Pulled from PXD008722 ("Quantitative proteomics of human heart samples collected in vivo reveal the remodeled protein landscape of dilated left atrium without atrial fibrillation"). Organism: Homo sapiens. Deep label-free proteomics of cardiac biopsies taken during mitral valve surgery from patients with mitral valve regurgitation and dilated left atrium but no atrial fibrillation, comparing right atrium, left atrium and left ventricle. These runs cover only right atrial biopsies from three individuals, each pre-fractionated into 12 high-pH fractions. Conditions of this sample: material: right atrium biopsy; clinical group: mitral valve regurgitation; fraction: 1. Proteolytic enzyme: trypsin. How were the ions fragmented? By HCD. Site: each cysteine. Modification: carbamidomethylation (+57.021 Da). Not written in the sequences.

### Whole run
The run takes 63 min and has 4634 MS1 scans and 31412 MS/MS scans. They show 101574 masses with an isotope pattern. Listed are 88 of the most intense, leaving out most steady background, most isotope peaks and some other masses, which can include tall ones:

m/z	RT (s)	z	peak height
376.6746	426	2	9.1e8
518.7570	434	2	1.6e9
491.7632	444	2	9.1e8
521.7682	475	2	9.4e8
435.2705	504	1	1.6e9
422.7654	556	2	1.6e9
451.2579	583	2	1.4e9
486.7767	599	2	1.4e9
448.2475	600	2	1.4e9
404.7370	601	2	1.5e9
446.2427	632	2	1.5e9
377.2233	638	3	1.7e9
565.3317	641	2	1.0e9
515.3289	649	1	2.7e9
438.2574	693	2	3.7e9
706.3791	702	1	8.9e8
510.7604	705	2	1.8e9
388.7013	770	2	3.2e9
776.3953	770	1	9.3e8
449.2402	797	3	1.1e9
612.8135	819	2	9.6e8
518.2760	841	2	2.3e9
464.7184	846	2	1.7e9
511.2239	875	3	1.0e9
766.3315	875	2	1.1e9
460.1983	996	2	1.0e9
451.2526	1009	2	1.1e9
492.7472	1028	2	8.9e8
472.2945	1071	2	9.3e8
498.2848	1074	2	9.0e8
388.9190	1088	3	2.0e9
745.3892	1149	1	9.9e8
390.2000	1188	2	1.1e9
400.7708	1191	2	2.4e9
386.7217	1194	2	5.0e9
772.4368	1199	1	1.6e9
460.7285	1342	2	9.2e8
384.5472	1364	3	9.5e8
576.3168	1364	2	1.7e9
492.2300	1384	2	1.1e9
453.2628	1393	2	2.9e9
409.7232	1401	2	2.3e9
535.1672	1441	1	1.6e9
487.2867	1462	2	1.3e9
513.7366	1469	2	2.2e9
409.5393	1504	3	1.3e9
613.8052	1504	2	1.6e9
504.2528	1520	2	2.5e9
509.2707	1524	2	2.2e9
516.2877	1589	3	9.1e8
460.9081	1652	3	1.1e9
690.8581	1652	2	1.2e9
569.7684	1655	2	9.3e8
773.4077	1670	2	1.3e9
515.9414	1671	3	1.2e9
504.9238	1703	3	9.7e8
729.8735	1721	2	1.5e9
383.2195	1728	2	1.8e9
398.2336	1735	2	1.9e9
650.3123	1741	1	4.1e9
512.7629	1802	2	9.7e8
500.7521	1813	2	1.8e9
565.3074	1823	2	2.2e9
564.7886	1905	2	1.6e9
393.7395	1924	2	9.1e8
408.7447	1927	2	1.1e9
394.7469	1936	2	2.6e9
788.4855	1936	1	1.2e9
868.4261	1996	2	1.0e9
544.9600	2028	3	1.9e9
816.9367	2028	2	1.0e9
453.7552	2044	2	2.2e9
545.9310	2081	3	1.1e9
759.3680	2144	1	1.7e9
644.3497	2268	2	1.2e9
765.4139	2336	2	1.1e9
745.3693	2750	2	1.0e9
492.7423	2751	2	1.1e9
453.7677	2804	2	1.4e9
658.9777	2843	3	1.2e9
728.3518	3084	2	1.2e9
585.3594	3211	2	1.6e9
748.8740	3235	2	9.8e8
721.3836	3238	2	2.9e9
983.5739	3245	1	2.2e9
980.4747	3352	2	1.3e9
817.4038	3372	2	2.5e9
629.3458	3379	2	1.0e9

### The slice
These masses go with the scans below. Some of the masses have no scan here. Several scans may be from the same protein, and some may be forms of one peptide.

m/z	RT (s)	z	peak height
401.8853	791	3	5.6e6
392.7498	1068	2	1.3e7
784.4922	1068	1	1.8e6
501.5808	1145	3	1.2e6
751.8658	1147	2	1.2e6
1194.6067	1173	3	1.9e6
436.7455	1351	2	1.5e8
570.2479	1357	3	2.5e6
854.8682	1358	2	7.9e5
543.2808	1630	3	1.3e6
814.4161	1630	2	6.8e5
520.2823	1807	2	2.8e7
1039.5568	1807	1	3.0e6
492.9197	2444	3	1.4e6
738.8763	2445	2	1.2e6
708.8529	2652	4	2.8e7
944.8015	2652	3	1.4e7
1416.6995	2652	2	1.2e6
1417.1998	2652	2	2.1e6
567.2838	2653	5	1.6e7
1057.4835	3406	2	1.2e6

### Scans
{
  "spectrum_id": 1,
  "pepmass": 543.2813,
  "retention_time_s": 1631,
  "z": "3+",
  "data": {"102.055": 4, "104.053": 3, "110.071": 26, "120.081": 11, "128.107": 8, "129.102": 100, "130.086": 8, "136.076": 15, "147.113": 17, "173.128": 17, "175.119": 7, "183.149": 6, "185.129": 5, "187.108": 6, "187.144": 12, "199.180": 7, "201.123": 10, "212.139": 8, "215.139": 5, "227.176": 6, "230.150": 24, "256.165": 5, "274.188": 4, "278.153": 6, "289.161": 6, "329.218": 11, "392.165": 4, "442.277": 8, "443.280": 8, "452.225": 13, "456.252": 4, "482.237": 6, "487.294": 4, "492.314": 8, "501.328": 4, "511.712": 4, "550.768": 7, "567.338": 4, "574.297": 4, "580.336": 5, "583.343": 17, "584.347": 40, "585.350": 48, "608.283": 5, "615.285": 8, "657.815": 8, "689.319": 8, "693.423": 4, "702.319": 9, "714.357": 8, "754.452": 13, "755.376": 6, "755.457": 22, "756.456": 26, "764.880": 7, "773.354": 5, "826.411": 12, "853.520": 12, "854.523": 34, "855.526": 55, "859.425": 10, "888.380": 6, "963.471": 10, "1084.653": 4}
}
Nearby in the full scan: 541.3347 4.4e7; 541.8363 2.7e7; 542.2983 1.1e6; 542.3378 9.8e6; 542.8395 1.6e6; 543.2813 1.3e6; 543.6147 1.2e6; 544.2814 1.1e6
Candidate: VTIVDHHAATASFMK, probability 99%
Source protein: Nitric oxide synthase 3 (NOS3, P29474)
Assignments: y(1) (147.11); y(2) (278.15); y(7) (755.38); y(8) (826.41); y(9) (963.47); y(9)²⁺ (482.24); y(10)²⁺ (550.77); y(11)²⁺ (608.28); y(12)²⁺ (657.82); y(13)²⁺ (714.36); y(14)²⁺ (764.88); b(2) (201.12); y(1)-H2O (129.10); y(1)-NH3 (130.09); a(2) (173.13); imm(M) (104.05); imm(H) (110.07); imm(F) (120.08)

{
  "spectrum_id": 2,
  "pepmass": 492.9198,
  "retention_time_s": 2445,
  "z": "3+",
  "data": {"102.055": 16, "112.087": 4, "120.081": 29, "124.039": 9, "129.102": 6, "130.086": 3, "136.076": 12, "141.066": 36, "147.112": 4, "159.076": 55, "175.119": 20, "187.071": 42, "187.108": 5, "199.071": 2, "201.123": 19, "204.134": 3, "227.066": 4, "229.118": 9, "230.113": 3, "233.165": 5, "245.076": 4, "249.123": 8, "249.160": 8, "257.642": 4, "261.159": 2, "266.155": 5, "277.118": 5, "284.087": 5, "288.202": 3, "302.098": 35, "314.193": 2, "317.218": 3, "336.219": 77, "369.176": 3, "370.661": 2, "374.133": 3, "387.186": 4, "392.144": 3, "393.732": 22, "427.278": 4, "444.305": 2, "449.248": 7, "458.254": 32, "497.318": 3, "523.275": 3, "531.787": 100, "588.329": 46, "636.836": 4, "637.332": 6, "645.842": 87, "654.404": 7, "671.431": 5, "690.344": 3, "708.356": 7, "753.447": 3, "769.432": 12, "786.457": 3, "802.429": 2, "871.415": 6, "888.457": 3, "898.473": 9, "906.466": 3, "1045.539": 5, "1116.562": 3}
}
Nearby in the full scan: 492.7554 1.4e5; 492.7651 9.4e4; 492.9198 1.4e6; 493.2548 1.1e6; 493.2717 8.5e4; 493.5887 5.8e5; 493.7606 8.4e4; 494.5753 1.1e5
Candidate: GEDLFEDGGIIRR, probability 99%
Source protein: Peptidyl-prolyl cis-trans isomerase FKBP5 (FKBP5, Q13451)
Assignments: y(1) (175.12); y(3) (444.31); y(6) (671.43); y(6)²⁺ (336.22); y(7) (786.46); y(7)²⁺ (393.73); y(8)²⁺ (458.25); y(9)²⁺ (531.79); y(10)²⁺ (588.33); y(11)²⁺ (645.84); b(2) (187.07); b(3) (302.10); y(2)-NH3 (314.19); y(3)-NH3 (427.28); y(6)-NH3 (654.40); y(7)-NH3 (769.43); y(8)-NH3 (898.47); y(8)-H2O²⁺ (449.25); y(9)-NH3 (1045.54); y(9)-NH3²⁺ (523.28); y(11)-H2O²⁺ (636.84); y(11)-NH3²⁺ (637.33); b(3)-H2O (284.09); a(2) (159.08); internal-DL-CO (201.12); internal-ED-H2O (227.07); internal-DL (229.12); internal-LF-CO (233.17); internal-ED (245.08); internal-FE-CO (249.12); internal-LF (261.16); internal-FE (277.12); internal-FED-H2O (374.13); internal-FED (392.14); imm(E) (102.06); imm(R-NH3) (112.09); imm(F) (120.08)

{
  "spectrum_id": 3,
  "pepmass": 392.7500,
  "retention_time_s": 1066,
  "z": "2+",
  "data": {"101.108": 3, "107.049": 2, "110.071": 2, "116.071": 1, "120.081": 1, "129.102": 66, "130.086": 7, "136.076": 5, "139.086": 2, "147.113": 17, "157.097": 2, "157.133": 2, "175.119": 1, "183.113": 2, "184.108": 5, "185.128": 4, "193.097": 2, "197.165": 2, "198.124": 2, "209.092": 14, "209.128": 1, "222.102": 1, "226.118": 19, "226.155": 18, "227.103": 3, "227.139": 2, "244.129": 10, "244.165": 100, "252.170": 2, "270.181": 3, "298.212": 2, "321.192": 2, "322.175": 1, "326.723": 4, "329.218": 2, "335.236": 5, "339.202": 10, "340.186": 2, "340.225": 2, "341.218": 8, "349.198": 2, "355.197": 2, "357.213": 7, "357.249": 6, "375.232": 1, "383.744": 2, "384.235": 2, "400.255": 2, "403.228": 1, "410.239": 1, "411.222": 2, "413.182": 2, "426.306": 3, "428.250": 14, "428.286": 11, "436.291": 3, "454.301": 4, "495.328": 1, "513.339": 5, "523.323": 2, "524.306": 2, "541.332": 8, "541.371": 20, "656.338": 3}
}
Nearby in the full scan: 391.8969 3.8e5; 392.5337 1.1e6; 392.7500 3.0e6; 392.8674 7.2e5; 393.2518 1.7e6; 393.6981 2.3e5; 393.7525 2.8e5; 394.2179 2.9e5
Candidate: DKLAIPK, probability 99%
Source protein: cGMP-inhibited 3',5'-cyclic phosphodiesterase 3A (PDE3A, Q14432)
Assignments: y(1) (147.11); y(2) (244.17); y(3) (357.25); y(4) (428.29); y(5) (541.37); y(6)²⁺ (335.24); b(2) (244.13); b(3) (357.21); b(4) (428.25); b(5) (541.33); y(1)-H2O (129.10); y(1)-NH3 (130.09); y(2)-H2O (226.16); y(2)-NH3 (227.14); y(3)-NH3 (340.23); y(6)-NH3²⁺ (326.72); b(2)-H2O (226.12); b(2)-NH3 (227.10); b(3)-H2O (339.20); b(3)-NH3 (340.19); b(4)-H2O (410.24); b(4)-NH3 (411.22); b(5)-H2O (523.32); b(5)-NH3 (524.31); a(3) (329.22); a(4) (400.26); a(5) (513.34); precursor-H2O²⁺ (383.74); precursor-NH3²⁺ (384.24); internal-LA-CO (157.13); internal-LA (185.13); internal-LAI (298.21); internal-KLAI (426.31); imm(K) (101.11)

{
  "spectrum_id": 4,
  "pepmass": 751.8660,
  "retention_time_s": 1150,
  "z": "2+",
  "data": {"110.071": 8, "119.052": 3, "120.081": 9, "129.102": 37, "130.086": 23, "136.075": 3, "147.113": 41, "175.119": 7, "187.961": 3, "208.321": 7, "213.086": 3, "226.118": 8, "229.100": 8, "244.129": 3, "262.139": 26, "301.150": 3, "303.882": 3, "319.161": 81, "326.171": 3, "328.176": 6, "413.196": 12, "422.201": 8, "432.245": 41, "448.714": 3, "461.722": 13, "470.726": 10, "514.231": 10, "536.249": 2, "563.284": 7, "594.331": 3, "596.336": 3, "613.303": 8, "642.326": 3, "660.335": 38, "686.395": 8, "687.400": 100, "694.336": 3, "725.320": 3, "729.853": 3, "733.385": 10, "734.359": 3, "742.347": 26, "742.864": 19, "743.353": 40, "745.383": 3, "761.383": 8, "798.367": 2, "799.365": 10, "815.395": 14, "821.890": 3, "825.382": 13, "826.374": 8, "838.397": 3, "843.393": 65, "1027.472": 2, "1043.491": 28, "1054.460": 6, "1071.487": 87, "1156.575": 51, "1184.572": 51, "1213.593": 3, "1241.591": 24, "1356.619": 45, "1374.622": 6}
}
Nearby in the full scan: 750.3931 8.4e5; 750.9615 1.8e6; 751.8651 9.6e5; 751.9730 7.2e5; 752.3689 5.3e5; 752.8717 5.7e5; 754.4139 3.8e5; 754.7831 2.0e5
Candidate: RVGNGEETPMIGDK, probability 99%
Source protein: Peptidyl-prolyl cis-trans isomerase FKBP5 (FKBP5, Q13451)
Assignments: y(1) (147.11); y(2) (262.14); y(3) (319.16); y(4) (432.25); y(5) (563.28); y(6) (660.34); y(7) (761.38); b(6) (613.30); b(7) (742.35); b(8) (843.39); b(8)²⁺ (422.20); b(9)²⁺ (470.73); b(10) (1071.49); b(10)²⁺ (536.25); b(11) (1184.57); b(12) (1241.59); b(13) (1356.62); y(1)-H2O (129.10); y(1)-NH3 (130.09); y(2)-H2O (244.13); y(3)-H2O (301.15); y(6)-H2O (642.33); b(7)-NH3 (725.32); b(8)-H2O (825.38); b(8)-NH3 (826.37); b(8)-H2O²⁺ (413.20); b(9)-H2O²⁺ (461.72); b(10)-NH3 (1054.46); a(8) (815.40); a(10) (1043.49); a(11) (1156.58); a(12) (1213.59); precursor-H2O²⁺ (742.86); precursor-NH3²⁺ (743.35); internal-PM (229.10); internal-PMIGD (514.23)

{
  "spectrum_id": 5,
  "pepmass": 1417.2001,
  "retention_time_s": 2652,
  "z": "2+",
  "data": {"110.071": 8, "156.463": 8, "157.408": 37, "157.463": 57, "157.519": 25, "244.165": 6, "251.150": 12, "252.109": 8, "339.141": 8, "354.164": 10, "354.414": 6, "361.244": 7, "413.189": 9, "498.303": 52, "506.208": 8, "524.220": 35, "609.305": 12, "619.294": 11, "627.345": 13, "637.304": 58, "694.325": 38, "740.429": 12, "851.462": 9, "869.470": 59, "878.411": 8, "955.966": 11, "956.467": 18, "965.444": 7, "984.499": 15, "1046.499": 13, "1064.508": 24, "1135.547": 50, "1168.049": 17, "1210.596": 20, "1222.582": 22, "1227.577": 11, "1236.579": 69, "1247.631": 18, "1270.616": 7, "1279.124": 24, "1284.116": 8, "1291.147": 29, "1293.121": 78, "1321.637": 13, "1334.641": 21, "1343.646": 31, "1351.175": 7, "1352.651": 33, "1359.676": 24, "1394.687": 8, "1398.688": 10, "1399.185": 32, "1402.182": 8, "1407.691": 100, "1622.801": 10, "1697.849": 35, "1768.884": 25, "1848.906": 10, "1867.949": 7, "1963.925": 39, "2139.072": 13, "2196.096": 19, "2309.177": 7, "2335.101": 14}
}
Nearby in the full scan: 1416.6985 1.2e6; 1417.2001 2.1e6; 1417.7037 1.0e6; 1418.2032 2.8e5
Candidate: GGHSGQLGPSSVAPSFRPEDELEHLTK selected as M+1, probability 99%
Source protein: Lipoma-preferred partner (LPP, Q93052)
Assignments: y(3) (361.24); y(4) (498.30); y(5) (627.35); y(6) (740.43); y(7) (869.47); y(8) (984.50); y(10) (1210.60); y(14) (1697.85); y(15) (1768.88); y(16) (1867.95); y(19) (2139.07); y(20) (2196.10); y(21) (2309.18); y(23)²⁺ (1247.63); y(24)²⁺ (1291.15); y(25)²⁺ (1359.68); b(3) (252.11); b(4) (339.14); b(6) (524.22); b(7) (637.30); b(8) (694.33); b(10) (878.41); b(11) (965.44); b(12) (1064.51); b(13) (1135.55); b(17) (1622.80); b(19) (1848.91); b(20) (1963.93); b(23) (2335.10); b(23)²⁺ (1168.05); b(24)²⁺ (1236.58); b(25)²⁺ (1293.12); b(26)²⁺ (1343.65); y(7)-H2O (851.46); y(25)-NH3²⁺ (1351.18); b(6)-H2O (506.21); b(7)-H2O (619.29); b(12)-H2O (1046.50); b(24)-H2O²⁺ (1227.58); b(25)-H2O²⁺ (1284.12); b(26)-H2O²⁺ (1334.64); a(7) (609.31); precursor-H2O²⁺ (1407.69); internal-HL (251.15); imm(H) (110.07)

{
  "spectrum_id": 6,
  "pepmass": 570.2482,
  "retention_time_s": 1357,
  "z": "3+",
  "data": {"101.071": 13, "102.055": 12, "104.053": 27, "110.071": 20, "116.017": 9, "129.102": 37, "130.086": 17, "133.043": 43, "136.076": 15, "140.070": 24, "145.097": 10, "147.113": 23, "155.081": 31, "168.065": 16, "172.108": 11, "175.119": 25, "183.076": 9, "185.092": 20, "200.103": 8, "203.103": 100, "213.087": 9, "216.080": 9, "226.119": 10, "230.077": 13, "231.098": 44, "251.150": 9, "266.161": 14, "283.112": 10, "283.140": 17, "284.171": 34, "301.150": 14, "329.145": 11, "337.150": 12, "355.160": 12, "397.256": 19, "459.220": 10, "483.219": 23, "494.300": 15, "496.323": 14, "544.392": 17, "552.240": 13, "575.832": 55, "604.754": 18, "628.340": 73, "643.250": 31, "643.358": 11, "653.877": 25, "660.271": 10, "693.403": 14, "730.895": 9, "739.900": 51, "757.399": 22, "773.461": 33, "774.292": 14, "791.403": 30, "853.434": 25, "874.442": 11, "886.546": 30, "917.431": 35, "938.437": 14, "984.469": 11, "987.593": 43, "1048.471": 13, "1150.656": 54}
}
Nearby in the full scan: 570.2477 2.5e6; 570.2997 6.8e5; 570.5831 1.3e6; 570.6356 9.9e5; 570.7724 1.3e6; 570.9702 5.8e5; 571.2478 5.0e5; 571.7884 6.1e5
Candidate: QAATECMCNM[+15.9949]VLHK, probability 98%
Source protein: Protein unc-45 homolog B (UNC45B, Q8IWX7)
Assignments: y(1) (147.11); y(2) (284.17); y(3) (397.26); y(4) (496.32); y(5) (643.36); y(6) (757.40); y(7) (917.43); y(7)²⁺ (459.22); y(8) (1048.47); y(9)²⁺ (604.75); b(2) (200.10); y(1)-H2O (129.10); y(1)-NH3 (130.09); y(2)-H2O (266.16); y(6)-CH4SO (693.40); y(7)-CH4SO (853.43); y(8)-CH4SO (984.47); y(10)-H2O²⁺ (660.27); b(2)-NH3 (183.08); b(4)-NH3 (355.16); b(5)-H2O (483.22); b(6)-H2O (643.25); b(7)-H2O (774.29); a(1) (101.07); a(2) (172.11); imm(E) (102.06); imm(M) (104.05); imm(H) (110.07); imm(C(cam)) (133.04)

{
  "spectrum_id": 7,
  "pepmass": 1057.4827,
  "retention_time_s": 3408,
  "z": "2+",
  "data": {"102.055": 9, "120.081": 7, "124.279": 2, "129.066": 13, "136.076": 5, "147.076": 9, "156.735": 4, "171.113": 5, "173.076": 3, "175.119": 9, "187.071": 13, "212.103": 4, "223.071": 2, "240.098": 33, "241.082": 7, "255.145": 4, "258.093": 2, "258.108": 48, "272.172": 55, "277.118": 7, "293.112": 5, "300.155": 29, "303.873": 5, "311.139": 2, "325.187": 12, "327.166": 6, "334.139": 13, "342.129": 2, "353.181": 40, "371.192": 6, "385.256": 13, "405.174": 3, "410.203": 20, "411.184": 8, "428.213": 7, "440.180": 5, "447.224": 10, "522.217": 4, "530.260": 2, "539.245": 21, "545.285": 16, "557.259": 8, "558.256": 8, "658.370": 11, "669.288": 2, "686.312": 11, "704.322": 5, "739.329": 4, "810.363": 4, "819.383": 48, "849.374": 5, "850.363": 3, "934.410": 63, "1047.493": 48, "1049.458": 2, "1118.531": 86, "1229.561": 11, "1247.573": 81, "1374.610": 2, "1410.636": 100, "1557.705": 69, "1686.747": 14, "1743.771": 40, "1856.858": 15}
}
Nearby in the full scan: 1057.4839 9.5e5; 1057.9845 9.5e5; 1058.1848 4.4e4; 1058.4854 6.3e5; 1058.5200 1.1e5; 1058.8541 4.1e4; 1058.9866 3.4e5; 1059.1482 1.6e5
Candidate: unidentified

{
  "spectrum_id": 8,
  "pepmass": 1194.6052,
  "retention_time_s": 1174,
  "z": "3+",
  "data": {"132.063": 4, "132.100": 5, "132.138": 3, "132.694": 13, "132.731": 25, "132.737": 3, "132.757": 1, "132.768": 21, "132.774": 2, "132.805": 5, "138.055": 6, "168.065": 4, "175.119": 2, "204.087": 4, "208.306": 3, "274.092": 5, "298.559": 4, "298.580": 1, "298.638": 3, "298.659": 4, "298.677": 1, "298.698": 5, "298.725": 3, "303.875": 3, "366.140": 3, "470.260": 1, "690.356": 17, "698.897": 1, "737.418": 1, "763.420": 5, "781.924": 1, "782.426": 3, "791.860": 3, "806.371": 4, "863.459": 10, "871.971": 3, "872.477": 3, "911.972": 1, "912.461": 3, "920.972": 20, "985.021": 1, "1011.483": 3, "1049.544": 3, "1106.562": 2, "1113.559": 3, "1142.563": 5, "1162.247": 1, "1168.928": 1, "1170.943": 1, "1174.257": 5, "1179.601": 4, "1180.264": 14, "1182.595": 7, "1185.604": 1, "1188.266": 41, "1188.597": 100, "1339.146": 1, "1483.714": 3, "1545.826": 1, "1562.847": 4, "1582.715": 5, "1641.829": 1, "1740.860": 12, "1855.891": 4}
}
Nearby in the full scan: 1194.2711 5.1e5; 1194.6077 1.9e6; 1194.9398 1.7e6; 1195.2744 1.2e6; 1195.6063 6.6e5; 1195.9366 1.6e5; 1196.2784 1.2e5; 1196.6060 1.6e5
Candidate: SRGPPRPRPAPAVGEAEDKENQQATSGPNQPSVR selected as M+1, probability 90%
Source protein: Y-box-binding protein 3 (YBX3, P16989)
Assignments: y(1) (175.12); y(11) (1113.56); y(14) (1483.71); y(16) (1740.86); y(17) (1855.89); y(26)²⁺ (1339.15); b(14)²⁺ (698.90); b(15)²⁺ (763.42); b(17)²⁺ (863.46); b(18)²⁺ (920.97); b(19)²⁺ (985.02); b(20)²⁺ (1049.54); b(21)²⁺ (1106.56); b(18)-H2O²⁺ (911.97); b(18)-NH3²⁺ (912.46); precursor-H2O³⁺ (1188.27); precursor-NH3³⁺ (1188.60)

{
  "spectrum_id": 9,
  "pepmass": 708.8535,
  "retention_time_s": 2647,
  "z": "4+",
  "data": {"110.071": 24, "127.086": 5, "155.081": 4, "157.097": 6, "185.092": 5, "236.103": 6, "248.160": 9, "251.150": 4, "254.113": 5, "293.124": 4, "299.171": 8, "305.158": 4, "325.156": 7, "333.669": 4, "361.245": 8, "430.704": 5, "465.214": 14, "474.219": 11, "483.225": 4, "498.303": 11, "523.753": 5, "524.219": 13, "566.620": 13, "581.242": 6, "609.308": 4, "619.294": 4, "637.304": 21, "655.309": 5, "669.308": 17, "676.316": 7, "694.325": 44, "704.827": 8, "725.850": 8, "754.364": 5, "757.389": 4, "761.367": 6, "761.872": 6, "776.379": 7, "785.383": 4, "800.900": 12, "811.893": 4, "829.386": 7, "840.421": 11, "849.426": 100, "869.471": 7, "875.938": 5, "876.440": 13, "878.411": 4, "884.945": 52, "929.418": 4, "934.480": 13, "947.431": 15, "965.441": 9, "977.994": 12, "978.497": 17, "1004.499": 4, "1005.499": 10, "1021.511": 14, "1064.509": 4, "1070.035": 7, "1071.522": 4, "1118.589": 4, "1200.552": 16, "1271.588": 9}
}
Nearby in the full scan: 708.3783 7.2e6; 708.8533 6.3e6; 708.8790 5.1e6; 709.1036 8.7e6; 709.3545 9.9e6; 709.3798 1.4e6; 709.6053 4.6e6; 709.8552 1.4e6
Candidate: GGHSGQLGPSSVAPSFRPEDELEHLTK, probability 99%
Source protein: Lipoma-preferred partner (LPP, Q93052)
Assignments: y(2) (248.16); y(3) (361.25); y(4) (498.30); y(7) (869.47); y(12)²⁺ (757.39); y(13)²⁺ (800.90); y(14)²⁺ (849.43); y(14)³⁺ (566.62); y(15)²⁺ (884.95); y(16)²⁺ (934.48); y(17)²⁺ (977.99); y(18)²⁺ (1021.51); y(19)²⁺ (1070.04); b(6) (524.22); b(7) (637.30); b(8) (694.33); b(10) (878.41); b(11) (965.44); b(11)²⁺ (483.23); b(12) (1064.51); b(20)³⁺ (655.31); y(14)-H2O²⁺ (840.42); y(15)-H2O²⁺ (875.94); b(7)-H2O (619.29); b(8)-H2O (676.32); b(10)-H2O²⁺ (430.70); b(11)-H2O (947.43); b(11)-H2O²⁺ (474.22); b(12)-H2O²⁺ (523.75); a(7) (609.31); internal-GP-CO (127.09); internal-GP (155.08); internal-PS-CO (157.10); internal-PS (185.09); internal-HL (251.15); imm(H) (110.07); y(17)²⁺ isotope (978.50)
Likely also present: IANLQTDLSDGLR/2 at m/z 708.38, with b(3) (299.17); y(8) (876.44); y(9) (1004.50); b(10) (1071.52)

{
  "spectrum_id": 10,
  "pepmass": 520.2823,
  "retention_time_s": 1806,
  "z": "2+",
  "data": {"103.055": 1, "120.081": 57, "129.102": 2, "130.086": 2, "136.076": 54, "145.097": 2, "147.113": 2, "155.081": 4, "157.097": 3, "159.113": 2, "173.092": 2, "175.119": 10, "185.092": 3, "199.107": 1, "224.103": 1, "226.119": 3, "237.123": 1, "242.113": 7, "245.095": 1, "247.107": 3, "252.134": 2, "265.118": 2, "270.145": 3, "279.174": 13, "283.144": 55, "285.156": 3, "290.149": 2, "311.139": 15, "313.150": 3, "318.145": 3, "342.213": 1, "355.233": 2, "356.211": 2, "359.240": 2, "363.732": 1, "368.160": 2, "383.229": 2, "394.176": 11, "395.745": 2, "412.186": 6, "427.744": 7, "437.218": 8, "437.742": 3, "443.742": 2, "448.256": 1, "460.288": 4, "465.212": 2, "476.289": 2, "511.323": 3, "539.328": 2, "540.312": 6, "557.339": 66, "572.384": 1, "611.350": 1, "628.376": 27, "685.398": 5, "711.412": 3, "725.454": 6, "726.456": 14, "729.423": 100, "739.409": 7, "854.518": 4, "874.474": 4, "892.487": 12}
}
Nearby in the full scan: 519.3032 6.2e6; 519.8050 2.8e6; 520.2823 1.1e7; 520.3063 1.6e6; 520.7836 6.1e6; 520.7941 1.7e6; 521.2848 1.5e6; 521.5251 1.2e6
Candidate: FYTAPTAIR, probability 99%
Source protein: Acetyl-coenzyme A synthetase, cytoplasmic (ACSS2, Q9NR19)
Assignments: y(1) (175.12); y(3) (359.24); y(4) (460.29); y(5) (557.34); y(5)²⁺ (279.17); y(6) (628.38); y(7) (729.42); y(8) (892.49); b(2) (311.14); b(3) (412.19); y(3)-NH3 (342.21); y(5)-H2O (539.33); y(5)-NH3 (540.31); y(6)-NH3 (611.35); y(7)-H2O (711.41); y(7)-H2O²⁺ (356.21); y(8)-H2O (874.47); y(8)-H2O²⁺ (437.74); b(3)-H2O (394.18); b(4)-H2O (465.21); a(2) (283.14); internal-TA-CO (145.10); internal-TA-H2O (155.08); internal-TA (173.09); internal-PT (199.11); internal-YT-CO (237.12); internal-YT-H2O (247.11); internal-TAP-H2O (252.13); internal-YT (265.12); internal-TAP (270.15); internal-PTAI (383.23); imm(F) (120.08); imm(Y) (136.08)

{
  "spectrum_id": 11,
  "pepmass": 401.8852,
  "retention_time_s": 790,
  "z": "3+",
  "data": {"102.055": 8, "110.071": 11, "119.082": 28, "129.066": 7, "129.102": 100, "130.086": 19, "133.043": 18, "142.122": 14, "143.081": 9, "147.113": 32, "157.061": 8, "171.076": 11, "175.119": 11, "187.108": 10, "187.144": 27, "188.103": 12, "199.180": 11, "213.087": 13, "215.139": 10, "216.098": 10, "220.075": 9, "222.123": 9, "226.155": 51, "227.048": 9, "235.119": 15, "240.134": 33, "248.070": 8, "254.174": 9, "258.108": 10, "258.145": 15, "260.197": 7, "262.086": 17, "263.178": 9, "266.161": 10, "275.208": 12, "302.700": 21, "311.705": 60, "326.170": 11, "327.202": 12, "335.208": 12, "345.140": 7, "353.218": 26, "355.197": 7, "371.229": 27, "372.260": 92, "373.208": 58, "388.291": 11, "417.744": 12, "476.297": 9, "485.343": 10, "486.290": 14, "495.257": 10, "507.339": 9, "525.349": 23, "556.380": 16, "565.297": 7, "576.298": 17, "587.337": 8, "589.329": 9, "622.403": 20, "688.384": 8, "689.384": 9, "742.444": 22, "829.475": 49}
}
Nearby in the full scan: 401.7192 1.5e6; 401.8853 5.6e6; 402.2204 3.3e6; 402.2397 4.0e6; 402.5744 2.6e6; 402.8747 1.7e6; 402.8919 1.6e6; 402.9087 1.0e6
Candidate: ITCSGEALPKK, probability 99%
Source protein: Immunoglobulin lambda variable 3-16 (IGLV3-16, A0A075B6K0)
Assignments: y(1) (147.11); y(2) (275.21); y(3) (372.26); y(4) (485.34); y(5) (556.38); y(7) (742.44); y(8) (829.48); y(9)²⁺ (495.26); b(2) (215.14); y(1)-H2O (129.10); y(1)-NH3 (130.09); a(2) (187.14); internal-GEA (258.11); internal-SGEA (345.14); imm(E) (102.06); imm(C(cam)) (133.04)
Likely also present: EKIPDPHKLK/3 at m/z 402.24, with b(2) (258.15); y(2) (260.20); b(3) (371.23); y(3) (388.29); y(4) (525.35); y(5) (622.40)

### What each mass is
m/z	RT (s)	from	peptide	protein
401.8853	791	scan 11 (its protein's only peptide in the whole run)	ITCSGEALPKK	IGLV3-16 (rests on one peptide)
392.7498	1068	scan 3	DKLAIPK	PDE3A
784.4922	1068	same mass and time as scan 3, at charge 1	DKLAIPK	PDE3A
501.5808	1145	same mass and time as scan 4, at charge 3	RVGNGEETPMIGDK	FKBP5
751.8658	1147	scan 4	RVGNGEETPMIGDK	FKBP5
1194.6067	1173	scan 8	SRGPPRPRPAPAVGEAEDKENQQATSGPNQPSVR selected as M+1	YBX3
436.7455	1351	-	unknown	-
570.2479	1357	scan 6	QAATECMCNM[+15.9949]VLHK	UNC45B
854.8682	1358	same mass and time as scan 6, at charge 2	QAATECMCNM[+15.9949]VLHK	UNC45B
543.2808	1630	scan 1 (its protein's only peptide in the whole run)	VTIVDHHAATASFMK	NOS3 (rests on one peptide)
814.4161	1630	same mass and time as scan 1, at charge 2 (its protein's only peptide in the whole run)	VTIVDHHAATASFMK	NOS3 (rests on one peptide)
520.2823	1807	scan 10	FYTAPTAIR	ACSS2
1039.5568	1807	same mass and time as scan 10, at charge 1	FYTAPTAIR	ACSS2
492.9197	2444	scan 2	GEDLFEDGGIIRR	FKBP5
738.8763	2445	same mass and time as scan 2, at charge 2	GEDLFEDGGIIRR	FKBP5
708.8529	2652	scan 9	GGHSGQLGPSSVAPSFRPEDELEHLTK	LPP
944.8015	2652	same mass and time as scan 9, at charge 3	GGHSGQLGPSSVAPSFRPEDELEHLTK	LPP
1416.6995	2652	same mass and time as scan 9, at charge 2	GGHSGQLGPSSVAPSFRPEDELEHLTK	LPP
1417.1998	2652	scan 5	GGHSGQLGPSSVAPSFRPEDELEHLTK selected as M+1	LPP
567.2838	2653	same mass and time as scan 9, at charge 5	GGHSGQLGPSSVAPSFRPEDELEHLTK	LPP
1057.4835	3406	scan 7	unknown	-

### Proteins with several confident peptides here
- Scans 2 and 4: 2 peptides of Peptidyl-prolyl cis-trans isomerase FKBP5 (FKBP5, Q13451). These scans cover residues 39-52 and 139-151 of its 457 residues.